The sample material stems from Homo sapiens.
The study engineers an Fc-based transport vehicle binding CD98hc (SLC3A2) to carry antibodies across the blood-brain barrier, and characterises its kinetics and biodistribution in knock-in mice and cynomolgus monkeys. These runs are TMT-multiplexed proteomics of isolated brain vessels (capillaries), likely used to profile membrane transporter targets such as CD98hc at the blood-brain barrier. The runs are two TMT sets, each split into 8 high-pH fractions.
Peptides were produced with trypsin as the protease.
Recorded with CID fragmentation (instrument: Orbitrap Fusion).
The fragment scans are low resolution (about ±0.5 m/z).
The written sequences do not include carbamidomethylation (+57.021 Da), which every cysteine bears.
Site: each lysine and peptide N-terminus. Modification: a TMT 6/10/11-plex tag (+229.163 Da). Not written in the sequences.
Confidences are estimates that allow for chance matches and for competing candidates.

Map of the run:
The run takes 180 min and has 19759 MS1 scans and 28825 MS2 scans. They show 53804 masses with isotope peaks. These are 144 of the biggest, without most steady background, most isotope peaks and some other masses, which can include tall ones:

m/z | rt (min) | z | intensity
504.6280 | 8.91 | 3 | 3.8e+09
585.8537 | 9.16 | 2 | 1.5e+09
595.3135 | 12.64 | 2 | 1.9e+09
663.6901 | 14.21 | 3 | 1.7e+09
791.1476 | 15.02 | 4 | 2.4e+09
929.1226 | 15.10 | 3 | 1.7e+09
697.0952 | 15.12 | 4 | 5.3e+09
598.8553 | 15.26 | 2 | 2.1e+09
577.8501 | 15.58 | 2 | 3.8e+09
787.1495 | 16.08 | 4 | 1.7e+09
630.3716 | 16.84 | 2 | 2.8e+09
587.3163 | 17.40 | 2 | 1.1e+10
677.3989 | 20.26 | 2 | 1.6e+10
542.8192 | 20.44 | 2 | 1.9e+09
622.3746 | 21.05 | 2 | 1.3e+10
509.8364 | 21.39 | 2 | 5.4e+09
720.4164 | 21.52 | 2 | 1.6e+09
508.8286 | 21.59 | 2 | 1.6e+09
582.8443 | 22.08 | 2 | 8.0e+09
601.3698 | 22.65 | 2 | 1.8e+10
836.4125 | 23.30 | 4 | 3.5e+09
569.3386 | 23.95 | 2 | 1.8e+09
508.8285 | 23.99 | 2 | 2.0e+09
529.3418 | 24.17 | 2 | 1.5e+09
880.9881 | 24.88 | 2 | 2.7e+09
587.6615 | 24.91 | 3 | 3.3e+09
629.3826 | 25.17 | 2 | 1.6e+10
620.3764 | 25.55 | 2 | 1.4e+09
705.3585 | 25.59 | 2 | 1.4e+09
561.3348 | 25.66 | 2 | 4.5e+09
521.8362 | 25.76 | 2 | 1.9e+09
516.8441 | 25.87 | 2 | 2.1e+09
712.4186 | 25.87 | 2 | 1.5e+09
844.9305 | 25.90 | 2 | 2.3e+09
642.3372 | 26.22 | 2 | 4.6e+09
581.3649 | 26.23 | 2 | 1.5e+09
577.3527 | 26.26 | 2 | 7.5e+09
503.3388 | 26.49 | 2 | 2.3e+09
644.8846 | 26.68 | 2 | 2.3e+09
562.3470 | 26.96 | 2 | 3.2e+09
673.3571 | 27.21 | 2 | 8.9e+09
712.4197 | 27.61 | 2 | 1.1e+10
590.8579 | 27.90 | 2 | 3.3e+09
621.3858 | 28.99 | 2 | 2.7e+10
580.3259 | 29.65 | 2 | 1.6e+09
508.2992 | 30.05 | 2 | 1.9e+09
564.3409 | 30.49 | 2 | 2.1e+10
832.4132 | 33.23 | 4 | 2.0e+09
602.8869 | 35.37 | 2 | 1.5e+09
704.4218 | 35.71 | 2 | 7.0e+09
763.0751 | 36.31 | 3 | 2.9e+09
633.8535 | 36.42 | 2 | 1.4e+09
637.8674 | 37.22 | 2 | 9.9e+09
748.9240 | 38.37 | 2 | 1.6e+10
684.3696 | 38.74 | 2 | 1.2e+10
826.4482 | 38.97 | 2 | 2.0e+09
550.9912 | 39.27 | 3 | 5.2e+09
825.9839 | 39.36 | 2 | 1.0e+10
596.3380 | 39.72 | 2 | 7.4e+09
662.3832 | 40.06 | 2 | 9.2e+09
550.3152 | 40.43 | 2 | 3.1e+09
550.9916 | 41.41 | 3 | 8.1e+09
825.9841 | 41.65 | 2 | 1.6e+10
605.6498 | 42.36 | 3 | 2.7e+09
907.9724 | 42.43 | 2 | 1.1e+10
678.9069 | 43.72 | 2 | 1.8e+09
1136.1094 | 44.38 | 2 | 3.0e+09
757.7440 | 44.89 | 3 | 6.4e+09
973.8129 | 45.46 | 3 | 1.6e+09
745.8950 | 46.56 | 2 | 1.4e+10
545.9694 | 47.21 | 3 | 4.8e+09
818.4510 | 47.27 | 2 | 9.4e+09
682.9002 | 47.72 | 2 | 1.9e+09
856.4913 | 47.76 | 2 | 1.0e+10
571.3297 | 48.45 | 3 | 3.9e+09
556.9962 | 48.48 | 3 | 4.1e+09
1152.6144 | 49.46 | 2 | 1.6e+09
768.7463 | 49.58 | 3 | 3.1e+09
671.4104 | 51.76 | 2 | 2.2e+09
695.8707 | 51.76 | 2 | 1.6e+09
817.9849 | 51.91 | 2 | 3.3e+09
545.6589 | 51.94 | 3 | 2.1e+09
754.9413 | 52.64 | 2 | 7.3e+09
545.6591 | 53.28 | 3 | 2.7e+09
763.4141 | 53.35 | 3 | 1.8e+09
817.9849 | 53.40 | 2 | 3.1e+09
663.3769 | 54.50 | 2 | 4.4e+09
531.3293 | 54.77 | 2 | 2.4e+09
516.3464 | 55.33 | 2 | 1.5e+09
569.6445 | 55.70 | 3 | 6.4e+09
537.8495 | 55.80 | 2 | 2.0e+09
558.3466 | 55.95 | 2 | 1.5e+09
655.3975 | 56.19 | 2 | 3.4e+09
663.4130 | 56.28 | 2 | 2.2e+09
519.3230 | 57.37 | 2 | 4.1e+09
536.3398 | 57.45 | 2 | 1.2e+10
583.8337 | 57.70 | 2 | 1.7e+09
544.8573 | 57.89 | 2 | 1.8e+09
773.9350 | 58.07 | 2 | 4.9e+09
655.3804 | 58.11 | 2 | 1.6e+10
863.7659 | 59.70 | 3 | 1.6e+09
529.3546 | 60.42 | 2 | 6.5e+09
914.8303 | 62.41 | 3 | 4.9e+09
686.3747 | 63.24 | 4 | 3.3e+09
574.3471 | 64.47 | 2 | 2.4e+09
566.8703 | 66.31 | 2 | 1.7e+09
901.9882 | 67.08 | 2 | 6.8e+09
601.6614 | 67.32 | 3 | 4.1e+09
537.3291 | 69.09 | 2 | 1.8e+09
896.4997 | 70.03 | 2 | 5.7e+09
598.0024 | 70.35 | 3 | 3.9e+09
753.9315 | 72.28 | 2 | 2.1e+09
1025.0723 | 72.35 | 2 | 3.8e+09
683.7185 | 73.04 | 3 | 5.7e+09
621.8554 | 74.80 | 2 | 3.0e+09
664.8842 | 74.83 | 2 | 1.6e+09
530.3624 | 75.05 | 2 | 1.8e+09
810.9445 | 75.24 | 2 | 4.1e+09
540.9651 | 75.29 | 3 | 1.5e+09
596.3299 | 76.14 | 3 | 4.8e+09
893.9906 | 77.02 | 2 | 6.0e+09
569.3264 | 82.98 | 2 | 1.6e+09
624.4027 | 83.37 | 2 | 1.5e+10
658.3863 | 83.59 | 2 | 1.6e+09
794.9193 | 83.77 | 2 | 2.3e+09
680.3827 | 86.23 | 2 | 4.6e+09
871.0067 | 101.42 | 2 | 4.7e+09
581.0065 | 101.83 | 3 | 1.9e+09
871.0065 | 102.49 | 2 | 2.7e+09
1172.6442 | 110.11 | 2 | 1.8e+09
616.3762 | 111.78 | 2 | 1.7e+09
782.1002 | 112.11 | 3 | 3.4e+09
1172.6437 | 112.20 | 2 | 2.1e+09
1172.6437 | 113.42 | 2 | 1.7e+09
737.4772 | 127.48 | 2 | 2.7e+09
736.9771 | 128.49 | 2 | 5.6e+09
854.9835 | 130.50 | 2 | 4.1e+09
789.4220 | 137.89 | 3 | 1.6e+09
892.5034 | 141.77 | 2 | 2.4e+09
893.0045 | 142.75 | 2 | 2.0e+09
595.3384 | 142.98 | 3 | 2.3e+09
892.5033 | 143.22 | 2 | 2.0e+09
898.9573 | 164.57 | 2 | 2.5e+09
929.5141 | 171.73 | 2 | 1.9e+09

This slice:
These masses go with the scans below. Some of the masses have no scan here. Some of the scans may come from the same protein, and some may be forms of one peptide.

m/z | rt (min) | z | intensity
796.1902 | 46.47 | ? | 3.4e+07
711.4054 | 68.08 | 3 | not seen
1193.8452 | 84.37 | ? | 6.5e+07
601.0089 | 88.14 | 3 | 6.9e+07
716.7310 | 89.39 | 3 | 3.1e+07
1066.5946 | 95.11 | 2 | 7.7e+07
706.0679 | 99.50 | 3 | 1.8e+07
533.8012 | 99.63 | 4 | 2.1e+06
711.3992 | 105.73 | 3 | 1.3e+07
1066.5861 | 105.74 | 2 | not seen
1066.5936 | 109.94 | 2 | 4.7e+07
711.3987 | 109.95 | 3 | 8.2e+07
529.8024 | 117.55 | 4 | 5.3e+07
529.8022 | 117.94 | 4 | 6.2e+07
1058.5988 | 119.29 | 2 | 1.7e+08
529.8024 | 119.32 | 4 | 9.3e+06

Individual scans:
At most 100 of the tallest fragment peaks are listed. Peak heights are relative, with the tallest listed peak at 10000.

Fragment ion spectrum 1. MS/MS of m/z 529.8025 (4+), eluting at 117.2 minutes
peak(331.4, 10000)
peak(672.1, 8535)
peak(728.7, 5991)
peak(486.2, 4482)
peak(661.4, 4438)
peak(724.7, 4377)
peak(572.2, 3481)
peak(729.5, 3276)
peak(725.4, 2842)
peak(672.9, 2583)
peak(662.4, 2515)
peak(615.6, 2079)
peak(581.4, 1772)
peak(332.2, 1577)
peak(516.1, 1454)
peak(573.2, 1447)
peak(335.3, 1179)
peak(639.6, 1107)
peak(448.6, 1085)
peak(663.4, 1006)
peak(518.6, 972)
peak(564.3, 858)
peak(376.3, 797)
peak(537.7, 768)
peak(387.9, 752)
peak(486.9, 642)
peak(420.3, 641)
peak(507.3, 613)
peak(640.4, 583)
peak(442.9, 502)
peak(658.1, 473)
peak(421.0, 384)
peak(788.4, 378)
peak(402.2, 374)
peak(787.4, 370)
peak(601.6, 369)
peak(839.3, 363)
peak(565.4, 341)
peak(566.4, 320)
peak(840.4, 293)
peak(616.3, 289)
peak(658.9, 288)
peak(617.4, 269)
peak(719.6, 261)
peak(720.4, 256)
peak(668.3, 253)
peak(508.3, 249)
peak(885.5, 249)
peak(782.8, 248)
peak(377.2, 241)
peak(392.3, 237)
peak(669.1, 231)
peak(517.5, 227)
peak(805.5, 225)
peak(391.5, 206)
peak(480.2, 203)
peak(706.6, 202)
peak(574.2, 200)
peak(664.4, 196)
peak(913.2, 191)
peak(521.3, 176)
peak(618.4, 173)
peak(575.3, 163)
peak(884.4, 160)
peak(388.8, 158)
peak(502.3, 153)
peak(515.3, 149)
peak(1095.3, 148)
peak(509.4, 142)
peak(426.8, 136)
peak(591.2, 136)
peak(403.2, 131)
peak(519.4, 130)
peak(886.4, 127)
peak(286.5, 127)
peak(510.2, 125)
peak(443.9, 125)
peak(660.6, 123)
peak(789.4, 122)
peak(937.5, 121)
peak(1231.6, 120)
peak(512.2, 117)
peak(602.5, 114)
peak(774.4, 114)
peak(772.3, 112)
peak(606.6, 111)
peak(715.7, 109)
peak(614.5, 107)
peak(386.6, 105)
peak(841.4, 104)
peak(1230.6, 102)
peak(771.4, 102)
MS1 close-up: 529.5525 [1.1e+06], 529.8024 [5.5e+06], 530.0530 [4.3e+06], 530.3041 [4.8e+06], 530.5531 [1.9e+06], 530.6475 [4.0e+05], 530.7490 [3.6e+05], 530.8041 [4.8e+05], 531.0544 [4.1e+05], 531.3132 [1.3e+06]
Rank 1: GDP(ox)GPP(ox)GPPPVILPGMK (strong, 90%)
Fragment ions: 331.4: y_4^2+, 335.3: b_5^2+, 376.3: y_1, 377.2: y_1 13C, 387.9: y_5^2+, 402.2: b_2, 403.2: b_2 13C, 507.3: y_2, 517.5: b_9^2+, 564.3: y_3, 565.4: y_3 13C, 572.2: b_4, 573.2: b_4 13C, 615.6: b_11^2+, 639.6: y_10^2+, 661.4: y_4, 662.4: y_4 13C, 672.1: b_12^2+, 724.7: y_12^2+, 728.7: b_13^2+, 805.5: b_15^2+, 839.3: b_7

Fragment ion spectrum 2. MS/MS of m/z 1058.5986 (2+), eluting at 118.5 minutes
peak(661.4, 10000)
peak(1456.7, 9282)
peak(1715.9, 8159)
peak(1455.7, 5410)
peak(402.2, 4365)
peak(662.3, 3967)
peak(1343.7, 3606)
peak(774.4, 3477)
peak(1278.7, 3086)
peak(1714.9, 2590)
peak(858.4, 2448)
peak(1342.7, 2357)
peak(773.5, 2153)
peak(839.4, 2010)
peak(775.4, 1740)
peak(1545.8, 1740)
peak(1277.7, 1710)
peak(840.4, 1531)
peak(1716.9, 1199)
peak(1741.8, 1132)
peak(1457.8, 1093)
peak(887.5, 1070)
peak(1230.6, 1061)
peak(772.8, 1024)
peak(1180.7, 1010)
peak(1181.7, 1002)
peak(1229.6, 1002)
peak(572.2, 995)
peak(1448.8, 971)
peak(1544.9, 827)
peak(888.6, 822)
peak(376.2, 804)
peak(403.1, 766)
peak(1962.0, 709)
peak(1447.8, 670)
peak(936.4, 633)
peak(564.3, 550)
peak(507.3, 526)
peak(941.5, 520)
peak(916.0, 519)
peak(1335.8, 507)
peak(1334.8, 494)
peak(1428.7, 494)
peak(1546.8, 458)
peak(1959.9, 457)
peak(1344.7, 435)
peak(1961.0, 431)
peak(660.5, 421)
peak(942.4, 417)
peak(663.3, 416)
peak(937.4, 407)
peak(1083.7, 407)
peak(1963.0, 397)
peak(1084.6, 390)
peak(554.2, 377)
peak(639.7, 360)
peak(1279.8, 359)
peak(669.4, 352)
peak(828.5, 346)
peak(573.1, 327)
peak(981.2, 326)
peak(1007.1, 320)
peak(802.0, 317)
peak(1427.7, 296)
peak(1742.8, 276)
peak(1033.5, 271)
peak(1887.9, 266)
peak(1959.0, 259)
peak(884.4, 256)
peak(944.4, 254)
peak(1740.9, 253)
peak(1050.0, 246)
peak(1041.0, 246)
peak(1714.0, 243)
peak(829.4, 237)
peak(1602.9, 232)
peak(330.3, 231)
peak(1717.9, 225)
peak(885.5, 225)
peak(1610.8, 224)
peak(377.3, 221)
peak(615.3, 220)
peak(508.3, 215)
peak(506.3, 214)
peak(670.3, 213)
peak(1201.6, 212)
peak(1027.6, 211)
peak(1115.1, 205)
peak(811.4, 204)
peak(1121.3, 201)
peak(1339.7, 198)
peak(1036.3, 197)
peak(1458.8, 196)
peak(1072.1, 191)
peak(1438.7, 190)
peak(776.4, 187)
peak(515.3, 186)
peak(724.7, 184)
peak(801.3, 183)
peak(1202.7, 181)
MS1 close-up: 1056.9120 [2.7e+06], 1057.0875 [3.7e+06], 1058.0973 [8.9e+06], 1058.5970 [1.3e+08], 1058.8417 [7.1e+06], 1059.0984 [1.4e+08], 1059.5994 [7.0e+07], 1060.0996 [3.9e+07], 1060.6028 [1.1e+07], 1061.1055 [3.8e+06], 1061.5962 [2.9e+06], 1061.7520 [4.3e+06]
Same neutral mass as scan 1, in a different charge state. Shared peaks include scan 1's b_2, b_4, b_7, y_1, y_2, y_3 and y_4.
Rank 1: GDP(ox)GPP(ox)GPPPVILPGMK (strong, 90%)
Fragment ions: 376.2: y_1, 377.3: y_1 13C, 402.2: b_2, 403.1: b_2 13C, 507.3: y_2, 508.3: y_2 13C, 515.3: b_3, 554.2: b_4-18, 564.3: y_3, 572.2: b_4, 573.1: b_4 13C, 661.4: y_4, 662.3: y_4 13C, 669.4: b_5, 772.8: y_13^2+, 774.4: y_5, 775.4: y_5 13C, 811.4: a_7, 839.4: b_7, 858.4: y_15^2+, 887.5: y_6, 936.4: b_8, 937.4: b_8 13C, 1033.5: b_9, 1083.7: y_8, 1180.7: y_9, 1201.6: a_11, 1229.6: b_11, 1277.7: y_10, 1334.8: y_11, 1335.8: y_11 13C, 1342.7: b_12, 1427.7: a_13, 1447.8: y_12, 1455.7: b_13, 1544.9: y_13, 1714.9: y_15, 1740.9: b_16

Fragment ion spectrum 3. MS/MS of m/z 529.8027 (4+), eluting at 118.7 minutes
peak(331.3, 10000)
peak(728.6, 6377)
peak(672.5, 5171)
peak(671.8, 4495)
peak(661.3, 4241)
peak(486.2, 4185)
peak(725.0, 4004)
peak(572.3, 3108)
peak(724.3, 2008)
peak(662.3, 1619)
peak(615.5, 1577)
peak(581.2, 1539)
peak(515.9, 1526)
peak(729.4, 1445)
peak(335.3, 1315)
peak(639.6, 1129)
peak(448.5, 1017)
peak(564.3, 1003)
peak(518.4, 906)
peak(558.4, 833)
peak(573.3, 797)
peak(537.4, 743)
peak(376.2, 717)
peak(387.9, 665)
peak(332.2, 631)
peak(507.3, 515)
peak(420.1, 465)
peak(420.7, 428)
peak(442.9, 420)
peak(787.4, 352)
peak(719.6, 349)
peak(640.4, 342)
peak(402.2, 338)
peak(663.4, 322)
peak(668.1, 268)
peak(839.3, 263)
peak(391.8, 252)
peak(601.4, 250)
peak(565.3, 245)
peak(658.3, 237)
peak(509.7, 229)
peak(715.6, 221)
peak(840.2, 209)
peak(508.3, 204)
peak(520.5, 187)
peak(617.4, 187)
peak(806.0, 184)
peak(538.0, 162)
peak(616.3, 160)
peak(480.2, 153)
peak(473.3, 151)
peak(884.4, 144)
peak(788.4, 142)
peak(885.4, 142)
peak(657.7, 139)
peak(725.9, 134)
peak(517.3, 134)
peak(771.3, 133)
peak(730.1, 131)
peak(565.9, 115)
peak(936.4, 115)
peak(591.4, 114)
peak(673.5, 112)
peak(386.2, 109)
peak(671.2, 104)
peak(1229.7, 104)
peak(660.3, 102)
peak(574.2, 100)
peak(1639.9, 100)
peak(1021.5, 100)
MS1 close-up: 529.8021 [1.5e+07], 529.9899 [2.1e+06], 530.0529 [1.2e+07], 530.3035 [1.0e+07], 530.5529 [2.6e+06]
Same precursor as scan 1, but 2 min later. Shared peaks include that scan's y_1, y_2, y_3, y_4, y_4^2+, y_5^2+, y_10^2+ and y_12^2+.
Rank 1: GDP(ox)GPP(ox)GPPPVILPGMK (moderate, 70%)
Fragment ions: 331.3: y_4^2+, 335.3: b_5^2+, 376.2: y_1, 387.9: y_5^2+, 391.8: b_6^2+, 402.2: b_2, 507.3: y_2, 564.3: y_3, 565.3: y_3 13C, 572.3: b_4, 573.3: b_4 13C, 615.5: b_11^2+, 639.6: y_10^2+, 661.3: y_4, 662.3: y_4 13C, 668.1: y_11^2+, 671.8: b_12^2+, 719.6: b_13-18^2+, 724.3: y_12^2+, 728.6: b_13^2+, 839.3: b_7, 936.4: b_8

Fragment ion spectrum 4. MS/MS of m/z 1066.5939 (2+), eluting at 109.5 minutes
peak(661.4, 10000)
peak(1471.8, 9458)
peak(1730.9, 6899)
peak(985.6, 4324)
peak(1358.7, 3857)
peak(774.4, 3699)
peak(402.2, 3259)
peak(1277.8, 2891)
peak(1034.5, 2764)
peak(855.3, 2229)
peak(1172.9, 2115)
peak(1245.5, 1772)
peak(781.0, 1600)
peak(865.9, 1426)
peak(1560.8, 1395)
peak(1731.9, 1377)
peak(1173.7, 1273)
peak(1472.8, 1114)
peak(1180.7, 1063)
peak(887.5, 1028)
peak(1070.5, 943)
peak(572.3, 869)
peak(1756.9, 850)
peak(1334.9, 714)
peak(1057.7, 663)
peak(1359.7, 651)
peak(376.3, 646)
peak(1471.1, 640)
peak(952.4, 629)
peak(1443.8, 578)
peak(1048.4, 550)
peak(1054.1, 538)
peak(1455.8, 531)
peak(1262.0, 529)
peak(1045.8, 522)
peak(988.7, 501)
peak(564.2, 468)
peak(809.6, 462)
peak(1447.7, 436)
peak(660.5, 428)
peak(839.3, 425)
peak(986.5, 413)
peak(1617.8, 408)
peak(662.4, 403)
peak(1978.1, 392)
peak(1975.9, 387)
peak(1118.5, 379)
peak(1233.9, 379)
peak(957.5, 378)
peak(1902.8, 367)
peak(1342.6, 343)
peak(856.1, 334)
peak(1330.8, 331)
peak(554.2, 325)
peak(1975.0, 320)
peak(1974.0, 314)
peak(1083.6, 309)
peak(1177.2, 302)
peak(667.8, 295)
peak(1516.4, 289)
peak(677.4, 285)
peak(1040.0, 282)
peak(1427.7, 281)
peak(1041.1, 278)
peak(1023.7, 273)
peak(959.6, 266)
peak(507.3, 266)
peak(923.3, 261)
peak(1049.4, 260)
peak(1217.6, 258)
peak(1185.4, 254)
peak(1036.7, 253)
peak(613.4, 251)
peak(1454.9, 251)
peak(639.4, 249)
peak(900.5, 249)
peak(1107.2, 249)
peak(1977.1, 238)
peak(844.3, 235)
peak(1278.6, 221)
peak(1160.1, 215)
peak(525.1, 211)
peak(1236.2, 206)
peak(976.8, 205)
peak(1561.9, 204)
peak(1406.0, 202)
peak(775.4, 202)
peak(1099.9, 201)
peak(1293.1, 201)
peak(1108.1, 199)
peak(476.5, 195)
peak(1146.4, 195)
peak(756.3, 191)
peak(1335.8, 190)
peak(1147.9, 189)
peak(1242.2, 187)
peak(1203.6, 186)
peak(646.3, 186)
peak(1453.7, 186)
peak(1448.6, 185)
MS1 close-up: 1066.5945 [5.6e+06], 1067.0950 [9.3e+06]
Compared with scan 2, the neutral mass is about 15.99 Da heavier. Recurring here: that scan's y_3, y_4, y_5, y_6, y_8, y_9, y_10 and y_11. Moved by the same mass: scan 2's b_7 to 855.3, b_8 to 952.4, b_9 to 1049.4, b_11 to 1245.5, b_12 to 1358.7.
Rank 1: GDP(ox)GP(ox)P(ox)GPPPVILPGMK (strong, 90%)
Fragment ions: 376.3: y_1, 402.2: b_2, 507.3: y_2, 554.2: b_4-18, 564.2: y_3, 572.3: b_4, 639.4: y_10^2+, 661.4: y_4, 662.4: y_4 13C, 774.4: y_5, 775.4: y_5 13C, 781.0: y_13^2+, 809.6: y_14^2+, 855.3: b_7, 856.1: b_7 13C, 865.9: y_15^2+, 887.5: y_6, 952.4: b_8, 1049.4: b_9, 1057.7: p-18^2+, 1083.6: y_8, 1118.5: a_10, 1180.7: y_9, 1217.6: a_11, 1245.5: b_11, 1277.8: y_10, 1278.6: y_10 13C, 1330.8: a_12, 1334.9: y_11, 1335.8: y_11 13C, 1358.7: b_12, 1359.7: b_12 13C, 1443.8: a_13, 1453.7: b_13-18, 1471.8: b_13, 1472.8: b_13 13C, 1560.8: y_13, 1561.9: y_13 13C, 1617.8: y_14, 1730.9: y_15, 1731.9: y_15 13C, 1756.9: b_16

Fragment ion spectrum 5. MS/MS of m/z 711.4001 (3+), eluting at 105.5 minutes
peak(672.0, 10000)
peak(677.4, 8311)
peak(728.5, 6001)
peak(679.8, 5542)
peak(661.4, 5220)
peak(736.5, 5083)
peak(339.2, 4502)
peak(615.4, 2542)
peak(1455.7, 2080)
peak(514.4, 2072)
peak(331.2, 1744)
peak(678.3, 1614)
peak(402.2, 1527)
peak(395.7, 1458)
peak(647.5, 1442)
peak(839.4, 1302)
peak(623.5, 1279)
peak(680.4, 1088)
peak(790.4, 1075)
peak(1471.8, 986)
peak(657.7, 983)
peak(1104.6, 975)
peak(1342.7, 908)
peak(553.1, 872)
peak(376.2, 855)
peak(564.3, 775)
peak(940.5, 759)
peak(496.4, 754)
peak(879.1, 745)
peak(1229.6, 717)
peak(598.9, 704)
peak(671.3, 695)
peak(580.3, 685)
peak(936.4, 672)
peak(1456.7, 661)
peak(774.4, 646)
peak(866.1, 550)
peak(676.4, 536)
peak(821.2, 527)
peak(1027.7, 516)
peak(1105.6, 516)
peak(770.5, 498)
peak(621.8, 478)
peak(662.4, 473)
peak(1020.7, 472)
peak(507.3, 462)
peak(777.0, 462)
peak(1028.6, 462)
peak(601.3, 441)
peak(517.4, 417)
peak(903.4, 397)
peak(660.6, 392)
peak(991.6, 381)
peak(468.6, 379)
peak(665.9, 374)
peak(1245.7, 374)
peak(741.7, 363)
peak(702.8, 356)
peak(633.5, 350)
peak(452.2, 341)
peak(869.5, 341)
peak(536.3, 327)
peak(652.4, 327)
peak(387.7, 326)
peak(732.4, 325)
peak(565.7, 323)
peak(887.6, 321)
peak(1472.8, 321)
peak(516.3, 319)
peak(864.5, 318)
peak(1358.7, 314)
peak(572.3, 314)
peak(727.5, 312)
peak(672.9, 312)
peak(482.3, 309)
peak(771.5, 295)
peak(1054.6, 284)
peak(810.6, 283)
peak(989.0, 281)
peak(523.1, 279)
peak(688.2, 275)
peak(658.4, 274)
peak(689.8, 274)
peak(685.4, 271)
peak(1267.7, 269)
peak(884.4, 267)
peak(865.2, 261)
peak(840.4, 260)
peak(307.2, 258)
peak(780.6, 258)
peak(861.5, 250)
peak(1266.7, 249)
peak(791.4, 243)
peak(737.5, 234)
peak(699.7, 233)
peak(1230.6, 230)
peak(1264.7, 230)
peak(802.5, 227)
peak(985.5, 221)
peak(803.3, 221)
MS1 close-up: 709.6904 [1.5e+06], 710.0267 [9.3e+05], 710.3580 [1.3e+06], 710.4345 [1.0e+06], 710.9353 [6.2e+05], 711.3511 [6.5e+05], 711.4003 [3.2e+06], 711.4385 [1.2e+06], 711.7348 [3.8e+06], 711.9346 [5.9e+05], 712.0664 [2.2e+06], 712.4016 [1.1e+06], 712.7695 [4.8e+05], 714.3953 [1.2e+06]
The same neutral mass as scan 4, at another charge, but 4 min earlier. A modification may sit on another residue here, which would move the fragments between the two sites. The peaks in common include scan 4's b_2, b_4, y_1, y_2, y_3 and y_15^2+.
Rank 1: GDP(ox)GPP(ox)GPPPVILP(ox)GMK (weak, 55%) / GDP(ox)GPP(ox)GPPPVILPGM(ox)K (very weak, 15%)
Same sequence; the site is what is uncertain.
Fragment ions under the best match: 339.2: y_4^2+, 376.2: y_1, 395.7: y_5^2+, 402.2: b_2, 507.3: y_2, 564.3: y_3, 572.3: b_4, 598.9: y_9^2+, 615.4: b_11^2+, 647.5: y_10^2+, 672.0: b_12^2+, 677.4: y_4, 678.3: y_4 13C, 728.5: b_13^2+, 732.4: y_12^2+, 790.4: y_5, 791.4: y_5 13C, 839.4: b_7, 840.4: b_7 13C, 866.1: y_15^2+, 936.4: b_8, 985.5: y_7-17, 1229.6: b_11, 1230.6: b_11 13C, 1342.7: b_12, 1455.7: b_13, 1456.7: b_13 13C

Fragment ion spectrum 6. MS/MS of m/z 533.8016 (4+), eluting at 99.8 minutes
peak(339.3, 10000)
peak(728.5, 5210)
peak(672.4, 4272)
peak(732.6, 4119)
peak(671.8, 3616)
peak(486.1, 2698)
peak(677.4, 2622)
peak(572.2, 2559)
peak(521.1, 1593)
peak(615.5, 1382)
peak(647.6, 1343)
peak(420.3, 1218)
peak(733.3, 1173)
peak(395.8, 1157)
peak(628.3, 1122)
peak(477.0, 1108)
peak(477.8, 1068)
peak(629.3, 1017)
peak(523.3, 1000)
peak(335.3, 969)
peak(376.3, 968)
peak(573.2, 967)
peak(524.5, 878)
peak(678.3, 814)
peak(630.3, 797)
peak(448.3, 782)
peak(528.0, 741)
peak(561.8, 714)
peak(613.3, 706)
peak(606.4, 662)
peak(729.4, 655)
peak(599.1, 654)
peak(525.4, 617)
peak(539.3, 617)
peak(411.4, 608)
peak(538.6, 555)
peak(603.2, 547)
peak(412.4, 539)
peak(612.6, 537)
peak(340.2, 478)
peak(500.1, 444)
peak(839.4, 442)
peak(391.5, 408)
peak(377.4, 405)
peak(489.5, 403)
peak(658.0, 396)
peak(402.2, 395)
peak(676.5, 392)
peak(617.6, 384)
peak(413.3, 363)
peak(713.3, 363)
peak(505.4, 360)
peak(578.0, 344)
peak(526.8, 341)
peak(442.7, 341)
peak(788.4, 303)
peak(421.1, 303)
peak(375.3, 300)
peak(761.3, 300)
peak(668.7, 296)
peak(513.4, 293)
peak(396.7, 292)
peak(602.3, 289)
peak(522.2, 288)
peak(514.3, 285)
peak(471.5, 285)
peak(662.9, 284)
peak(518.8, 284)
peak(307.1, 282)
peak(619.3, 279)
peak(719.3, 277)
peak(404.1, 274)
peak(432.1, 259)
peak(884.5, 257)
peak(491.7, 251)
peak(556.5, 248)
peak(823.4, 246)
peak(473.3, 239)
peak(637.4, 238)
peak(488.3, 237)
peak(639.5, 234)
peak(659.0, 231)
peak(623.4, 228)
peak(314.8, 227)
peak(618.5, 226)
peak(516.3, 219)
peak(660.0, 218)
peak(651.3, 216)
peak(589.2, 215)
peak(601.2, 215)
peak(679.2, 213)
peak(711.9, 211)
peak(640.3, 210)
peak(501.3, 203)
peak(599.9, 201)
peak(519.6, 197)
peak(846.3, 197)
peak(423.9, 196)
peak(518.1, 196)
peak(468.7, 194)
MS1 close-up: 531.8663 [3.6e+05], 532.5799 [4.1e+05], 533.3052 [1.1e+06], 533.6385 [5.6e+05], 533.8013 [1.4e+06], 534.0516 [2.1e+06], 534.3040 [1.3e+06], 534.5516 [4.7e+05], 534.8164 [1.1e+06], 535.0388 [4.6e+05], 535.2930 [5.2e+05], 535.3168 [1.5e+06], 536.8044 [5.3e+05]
Rank 1: GDP(ox)GPP(ox)GPPPVILPGM(ox)K (weak, 45%) / GDP(ox)GPP(ox)GPPPVILP(ox)GMK (very weak, 25%)
Same sequence; the site is what is uncertain.
Fragment ions under the best match: 339.3: y_4^2+, 376.3: y_1, 395.8: y_5^2+, 402.2: b_2, 420.3: b_7^2+, 523.3: y_2, 572.2: b_4, 573.2: b_4 13C, 615.5: b_11^2+, 647.6: y_10^2+, 671.8: b_12^2+, 677.4: y_4, 678.3: y_4 13C, 728.5: b_13^2+, 732.6: y_12^2+, 839.4: b_7

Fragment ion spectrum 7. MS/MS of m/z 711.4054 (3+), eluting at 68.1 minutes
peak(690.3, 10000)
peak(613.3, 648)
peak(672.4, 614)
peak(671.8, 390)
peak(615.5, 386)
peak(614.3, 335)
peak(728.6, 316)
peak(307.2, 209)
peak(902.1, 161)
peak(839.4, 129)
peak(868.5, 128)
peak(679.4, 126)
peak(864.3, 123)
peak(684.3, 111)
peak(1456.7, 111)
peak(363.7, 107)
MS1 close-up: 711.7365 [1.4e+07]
Rank 1: no peptide assigned

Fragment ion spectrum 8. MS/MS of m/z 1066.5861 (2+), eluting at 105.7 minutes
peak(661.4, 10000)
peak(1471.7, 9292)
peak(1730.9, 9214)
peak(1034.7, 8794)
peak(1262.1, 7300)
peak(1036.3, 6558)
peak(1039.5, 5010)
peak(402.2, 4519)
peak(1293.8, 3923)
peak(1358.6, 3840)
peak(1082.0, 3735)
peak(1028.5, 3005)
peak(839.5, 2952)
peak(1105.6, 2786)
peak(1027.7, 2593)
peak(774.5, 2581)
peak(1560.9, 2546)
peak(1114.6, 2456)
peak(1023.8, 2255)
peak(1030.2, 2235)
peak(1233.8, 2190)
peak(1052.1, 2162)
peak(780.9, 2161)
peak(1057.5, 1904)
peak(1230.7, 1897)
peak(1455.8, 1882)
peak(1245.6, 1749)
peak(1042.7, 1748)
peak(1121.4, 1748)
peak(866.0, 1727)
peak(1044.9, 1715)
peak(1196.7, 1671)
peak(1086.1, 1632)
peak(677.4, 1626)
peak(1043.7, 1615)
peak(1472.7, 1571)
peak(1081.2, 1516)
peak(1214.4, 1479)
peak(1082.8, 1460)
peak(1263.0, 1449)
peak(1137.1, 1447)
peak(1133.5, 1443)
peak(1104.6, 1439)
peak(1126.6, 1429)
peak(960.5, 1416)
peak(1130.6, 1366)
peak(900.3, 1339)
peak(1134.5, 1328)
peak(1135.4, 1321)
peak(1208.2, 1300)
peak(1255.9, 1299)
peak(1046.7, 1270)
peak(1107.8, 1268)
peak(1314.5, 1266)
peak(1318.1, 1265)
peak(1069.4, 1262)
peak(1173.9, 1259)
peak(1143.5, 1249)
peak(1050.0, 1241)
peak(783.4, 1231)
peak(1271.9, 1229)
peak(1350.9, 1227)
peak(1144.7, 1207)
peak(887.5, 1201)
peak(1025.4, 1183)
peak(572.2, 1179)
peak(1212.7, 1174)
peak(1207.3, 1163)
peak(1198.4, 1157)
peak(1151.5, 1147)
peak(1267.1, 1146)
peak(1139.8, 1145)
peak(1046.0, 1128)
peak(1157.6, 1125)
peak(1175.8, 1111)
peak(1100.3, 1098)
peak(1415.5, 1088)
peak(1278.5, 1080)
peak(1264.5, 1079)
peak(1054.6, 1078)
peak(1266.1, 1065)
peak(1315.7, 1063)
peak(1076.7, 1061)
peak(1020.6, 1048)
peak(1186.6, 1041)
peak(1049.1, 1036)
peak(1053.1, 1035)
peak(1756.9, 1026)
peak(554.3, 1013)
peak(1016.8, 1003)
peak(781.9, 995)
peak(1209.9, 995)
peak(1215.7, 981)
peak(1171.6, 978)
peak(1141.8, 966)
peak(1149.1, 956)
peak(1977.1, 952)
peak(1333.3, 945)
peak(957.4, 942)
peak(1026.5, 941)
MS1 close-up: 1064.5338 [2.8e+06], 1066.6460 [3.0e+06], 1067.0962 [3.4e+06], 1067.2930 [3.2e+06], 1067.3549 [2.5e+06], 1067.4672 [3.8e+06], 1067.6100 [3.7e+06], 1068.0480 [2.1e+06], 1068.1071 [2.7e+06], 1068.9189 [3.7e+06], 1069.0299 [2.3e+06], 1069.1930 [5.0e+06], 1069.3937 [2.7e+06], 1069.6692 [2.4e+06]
Rank 1: GDP(ox)GPP(ox)GPPP(ox)VILPGMK (very weak, 20%) / GDP(ox)GPP(ox)GPP(ox)PVILPGMK (very weak, 15%)
Same sequence; the site is what is uncertain.
Fragment ions under the best match: 402.2: b_2, 554.3: b_4-18, 572.2: b_4, 661.4: y_4, 774.5: y_5, 839.5: b_7, 866.0: y_15^2+, 887.5: y_6, 1057.5: p-18^2+, 1196.7: y_9, 1245.6: b_11, 1293.8: y_10, 1350.9: y_11, 1358.6: b_12, 1471.7: b_13, 1472.7: b_13 13C, 1560.9: y_13, 1730.9: y_15, 1756.9: b_16

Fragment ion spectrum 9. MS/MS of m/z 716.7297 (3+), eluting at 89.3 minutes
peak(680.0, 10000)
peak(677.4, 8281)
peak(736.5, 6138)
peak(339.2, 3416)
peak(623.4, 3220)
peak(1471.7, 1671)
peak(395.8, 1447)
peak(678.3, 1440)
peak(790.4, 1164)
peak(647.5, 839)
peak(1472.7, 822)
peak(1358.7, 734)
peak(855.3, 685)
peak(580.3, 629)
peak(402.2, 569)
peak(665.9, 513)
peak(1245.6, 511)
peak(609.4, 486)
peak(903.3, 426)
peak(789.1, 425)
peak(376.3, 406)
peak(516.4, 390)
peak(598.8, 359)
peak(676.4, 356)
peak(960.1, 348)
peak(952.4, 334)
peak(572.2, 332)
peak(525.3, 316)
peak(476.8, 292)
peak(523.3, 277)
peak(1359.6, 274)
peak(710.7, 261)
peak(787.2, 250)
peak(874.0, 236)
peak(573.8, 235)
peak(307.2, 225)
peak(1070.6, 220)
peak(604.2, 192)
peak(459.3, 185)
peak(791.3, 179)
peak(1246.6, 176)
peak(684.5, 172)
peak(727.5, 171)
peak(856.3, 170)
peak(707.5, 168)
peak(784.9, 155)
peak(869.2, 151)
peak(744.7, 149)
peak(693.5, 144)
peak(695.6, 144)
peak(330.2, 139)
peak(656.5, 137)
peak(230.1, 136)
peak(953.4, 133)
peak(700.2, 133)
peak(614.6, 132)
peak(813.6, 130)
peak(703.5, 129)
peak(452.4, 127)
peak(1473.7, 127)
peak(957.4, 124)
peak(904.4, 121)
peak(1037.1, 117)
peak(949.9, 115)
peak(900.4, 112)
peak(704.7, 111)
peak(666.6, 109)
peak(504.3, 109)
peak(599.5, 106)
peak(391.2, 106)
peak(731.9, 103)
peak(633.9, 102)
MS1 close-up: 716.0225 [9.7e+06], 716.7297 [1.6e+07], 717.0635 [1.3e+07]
Relative to scan 4, the neutral mass is about 15.99 Da heavier. Shared peaks include scan 4's b_2, b_4, b_7, b_8, b_11, b_12, b_13 and y_1. Moved by the same mass, divided by the ion's charge: scan 4's y_2 to 523.3, y_3 to 580.3, y_4 to 677.4, y_5 to 790.4, y_10^2+ to 647.5.
Rank 1: GDP(ox)GP(ox)P(ox)GPPPVILPGM(ox)K (moderate, 70%)
Fragment ions: 339.2: y_4^2+, 376.3: y_1, 395.8: y_5^2+, 402.2: b_2, 476.8: b_8^2+, 516.4: b_9-18^2+, 523.3: y_2, 525.3: b_9^2+, 572.2: b_4, 573.8: b_10^2+, 580.3: y_3, 598.8: y_9^2+, 623.4: b_11^2+, 647.5: y_10^2+, 676.4: y_11^2+, 677.4: y_4, 678.3: y_4 13C, 680.0: b_12^2+, 710.7: p-18^3+, 736.5: b_13^2+, 789.1: y_13^2+, 790.4: y_5, 791.3: y_5 13C, 855.3: b_7, 856.3: b_7 13C, 874.0: y_15^2+, 952.4: b_8, 953.4: b_8 13C, 1245.6: b_11, 1246.6: b_11 13C, 1358.7: b_12, 1359.6: b_12 13C, 1471.7: b_13, 1472.7: b_13 13C

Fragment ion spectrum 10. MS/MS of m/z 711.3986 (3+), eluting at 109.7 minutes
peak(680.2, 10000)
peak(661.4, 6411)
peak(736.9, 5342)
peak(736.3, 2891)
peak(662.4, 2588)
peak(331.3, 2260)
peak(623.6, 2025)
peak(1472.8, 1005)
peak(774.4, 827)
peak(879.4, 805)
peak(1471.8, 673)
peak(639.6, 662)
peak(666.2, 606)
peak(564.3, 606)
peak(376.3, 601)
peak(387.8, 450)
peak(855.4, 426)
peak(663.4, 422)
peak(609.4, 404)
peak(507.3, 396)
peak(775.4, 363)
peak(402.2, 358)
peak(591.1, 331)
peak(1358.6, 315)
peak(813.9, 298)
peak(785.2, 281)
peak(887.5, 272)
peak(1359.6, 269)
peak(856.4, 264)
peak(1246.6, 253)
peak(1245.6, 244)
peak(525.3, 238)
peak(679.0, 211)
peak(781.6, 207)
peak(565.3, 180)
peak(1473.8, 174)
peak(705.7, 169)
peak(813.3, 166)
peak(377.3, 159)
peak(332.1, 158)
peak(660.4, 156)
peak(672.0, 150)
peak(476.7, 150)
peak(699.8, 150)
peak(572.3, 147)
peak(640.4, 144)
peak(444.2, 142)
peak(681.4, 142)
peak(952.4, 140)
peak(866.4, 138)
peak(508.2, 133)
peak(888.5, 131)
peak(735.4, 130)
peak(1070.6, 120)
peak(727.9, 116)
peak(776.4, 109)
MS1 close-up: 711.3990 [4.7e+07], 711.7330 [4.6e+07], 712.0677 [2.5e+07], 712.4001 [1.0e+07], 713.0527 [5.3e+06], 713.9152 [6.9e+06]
The same neutral mass as scan 4, in a different charge state and at about the same time. Shared peaks include scan 4's b_13, y_1, y_2, y_3, y_4, y_5, y_6 and y_10^2+.
Rank 1: GDP(ox)GP(ox)P(ox)GPPPVILPGMK (moderate, 70%)
Fragment ions: 331.3: y_4^2+, 376.3: y_1, 377.3: y_1 13C, 387.8: y_5^2+, 402.2: b_2, 507.3: y_2, 508.2: y_2 13C, 525.3: b_9^2+, 564.3: y_3, 565.3: y_3 13C, 572.3: b_4, 591.1: y_9^2+, 623.6: b_11^2+, 639.6: y_10^2+, 661.4: y_4, 662.4: y_4 13C, 680.2: b_12^2+, 736.3: b_13^2+, 774.4: y_5, 775.4: y_5 13C, 785.2: b_14^2+, 813.9: b_15^2+, 855.4: b_7, 856.4: b_7 13C, 879.4: b_16^2+, 887.5: y_6, 888.5: y_6 13C, 952.4: b_8, 1245.6: b_11, 1358.6: b_12, 1359.6: b_12 13C, 1471.8: b_13

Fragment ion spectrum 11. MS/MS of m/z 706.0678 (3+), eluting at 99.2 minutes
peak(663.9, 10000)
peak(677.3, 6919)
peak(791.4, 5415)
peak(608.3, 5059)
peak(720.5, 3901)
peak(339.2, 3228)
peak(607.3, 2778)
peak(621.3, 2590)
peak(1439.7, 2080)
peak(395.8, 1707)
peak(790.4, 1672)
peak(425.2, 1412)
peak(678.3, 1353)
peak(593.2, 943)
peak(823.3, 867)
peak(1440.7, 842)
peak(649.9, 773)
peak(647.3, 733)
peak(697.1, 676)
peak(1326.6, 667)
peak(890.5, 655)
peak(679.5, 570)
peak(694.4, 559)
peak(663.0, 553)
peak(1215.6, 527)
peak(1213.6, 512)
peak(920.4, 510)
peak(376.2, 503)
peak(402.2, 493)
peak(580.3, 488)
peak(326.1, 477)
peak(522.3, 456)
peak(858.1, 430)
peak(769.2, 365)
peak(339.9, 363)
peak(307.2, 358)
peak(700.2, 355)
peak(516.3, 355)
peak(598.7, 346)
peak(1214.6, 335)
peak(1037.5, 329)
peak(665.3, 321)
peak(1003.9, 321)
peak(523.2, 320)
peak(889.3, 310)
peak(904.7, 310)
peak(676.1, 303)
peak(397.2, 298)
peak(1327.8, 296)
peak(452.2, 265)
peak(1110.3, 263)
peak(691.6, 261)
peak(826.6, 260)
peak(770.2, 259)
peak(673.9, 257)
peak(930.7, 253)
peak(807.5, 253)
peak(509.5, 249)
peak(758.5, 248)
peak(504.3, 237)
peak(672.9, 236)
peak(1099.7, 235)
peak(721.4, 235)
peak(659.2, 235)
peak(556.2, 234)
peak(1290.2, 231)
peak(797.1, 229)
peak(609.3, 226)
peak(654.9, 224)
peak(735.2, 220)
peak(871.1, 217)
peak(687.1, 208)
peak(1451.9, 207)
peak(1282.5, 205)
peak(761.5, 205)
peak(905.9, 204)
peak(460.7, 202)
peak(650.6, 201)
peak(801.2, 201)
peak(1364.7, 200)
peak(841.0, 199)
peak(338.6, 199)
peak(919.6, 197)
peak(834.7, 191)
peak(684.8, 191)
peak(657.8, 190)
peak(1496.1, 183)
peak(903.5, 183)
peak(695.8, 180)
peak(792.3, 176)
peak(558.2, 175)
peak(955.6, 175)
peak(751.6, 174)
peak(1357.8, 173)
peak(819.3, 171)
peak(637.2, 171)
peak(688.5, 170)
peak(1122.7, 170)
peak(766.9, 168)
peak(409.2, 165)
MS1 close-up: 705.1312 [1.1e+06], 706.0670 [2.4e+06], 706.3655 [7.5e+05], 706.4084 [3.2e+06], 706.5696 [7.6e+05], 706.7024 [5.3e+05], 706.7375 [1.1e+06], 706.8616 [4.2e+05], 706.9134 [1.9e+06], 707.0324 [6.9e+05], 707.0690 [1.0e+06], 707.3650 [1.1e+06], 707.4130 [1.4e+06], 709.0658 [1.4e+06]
Rank 1: unknown

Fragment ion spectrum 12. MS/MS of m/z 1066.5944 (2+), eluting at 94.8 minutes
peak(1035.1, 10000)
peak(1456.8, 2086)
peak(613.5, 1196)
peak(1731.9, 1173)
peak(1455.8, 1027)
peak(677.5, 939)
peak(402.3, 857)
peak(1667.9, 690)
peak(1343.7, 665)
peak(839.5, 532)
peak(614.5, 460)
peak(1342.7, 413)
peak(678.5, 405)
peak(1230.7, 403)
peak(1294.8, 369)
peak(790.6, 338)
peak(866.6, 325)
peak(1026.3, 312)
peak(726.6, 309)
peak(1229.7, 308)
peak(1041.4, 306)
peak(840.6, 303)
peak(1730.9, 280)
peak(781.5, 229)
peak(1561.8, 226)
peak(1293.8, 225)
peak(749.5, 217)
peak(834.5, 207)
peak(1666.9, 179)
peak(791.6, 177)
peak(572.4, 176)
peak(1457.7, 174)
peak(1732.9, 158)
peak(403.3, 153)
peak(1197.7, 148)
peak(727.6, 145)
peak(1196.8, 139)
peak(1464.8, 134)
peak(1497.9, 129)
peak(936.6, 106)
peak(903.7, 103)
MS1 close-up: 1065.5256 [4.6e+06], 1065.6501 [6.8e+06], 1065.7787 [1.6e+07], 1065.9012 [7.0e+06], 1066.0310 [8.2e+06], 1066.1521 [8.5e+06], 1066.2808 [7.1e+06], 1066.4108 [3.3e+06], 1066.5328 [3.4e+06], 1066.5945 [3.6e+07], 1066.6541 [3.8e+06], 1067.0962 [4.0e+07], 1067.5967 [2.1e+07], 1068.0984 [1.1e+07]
Rank 1: GDP(ox)GPP(ox)GPPPVILP(ox)GMK (very weak, 30%)
Fragment ions: 402.3: b_2, 403.3: b_2 13C, 572.4: b_4, 677.5: y_4, 678.5: y_4 13C, 790.6: y_5, 791.6: y_5 13C, 839.5: b_7, 840.6: b_7 13C, 903.7: y_6, 936.6: b_8, 1229.7: b_11, 1293.8: y_10, 1342.7: b_12, 1455.8: b_13, 1730.9: y_15

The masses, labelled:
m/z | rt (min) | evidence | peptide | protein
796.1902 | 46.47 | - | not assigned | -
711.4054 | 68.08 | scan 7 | not assigned | -
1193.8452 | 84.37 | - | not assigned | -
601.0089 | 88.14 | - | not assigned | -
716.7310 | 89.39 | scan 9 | GDP(ox)GP(ox)P(ox)GPPPVILPGM(ox)K (uncertain) | COL4A2, if the peptide is right
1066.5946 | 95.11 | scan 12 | GDP(ox)GPP(ox)GPPPVILP(ox)GMK (only a guess) | COL4A2, if the peptide is right
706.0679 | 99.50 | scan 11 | not assigned | -
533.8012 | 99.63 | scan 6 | GDP(ox)GPP(ox)GPPPVILPGM(ox)K (only a guess) | COL4A2, if the peptide is right
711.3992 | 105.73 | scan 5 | GDP(ox)GPP(ox)GPPPVILP(ox)GMK (uncertain) | COL4A2, if the peptide is right
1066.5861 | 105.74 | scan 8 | GDP(ox)GPP(ox)GPPP(ox)VILPGMK (only a guess) | COL4A2, if the peptide is right
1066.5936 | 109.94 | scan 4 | GDP(ox)GP(ox)P(ox)GPPPVILPGMK | COL4A2
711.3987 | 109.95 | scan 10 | GDP(ox)GP(ox)P(ox)GPPPVILPGMK (uncertain) | COL4A2, if the peptide is right
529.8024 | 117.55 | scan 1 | GDP(ox)GPP(ox)GPPPVILPGMK | COL4A2
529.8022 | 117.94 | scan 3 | GDP(ox)GPP(ox)GPPPVILPGMK (uncertain) | COL4A2, if the peptide is right
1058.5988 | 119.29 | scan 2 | GDP(ox)GPP(ox)GPPPVILPGMK | COL4A2
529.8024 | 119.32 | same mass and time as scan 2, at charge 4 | GDP(ox)GPP(ox)GPPPVILPGMK | COL4A2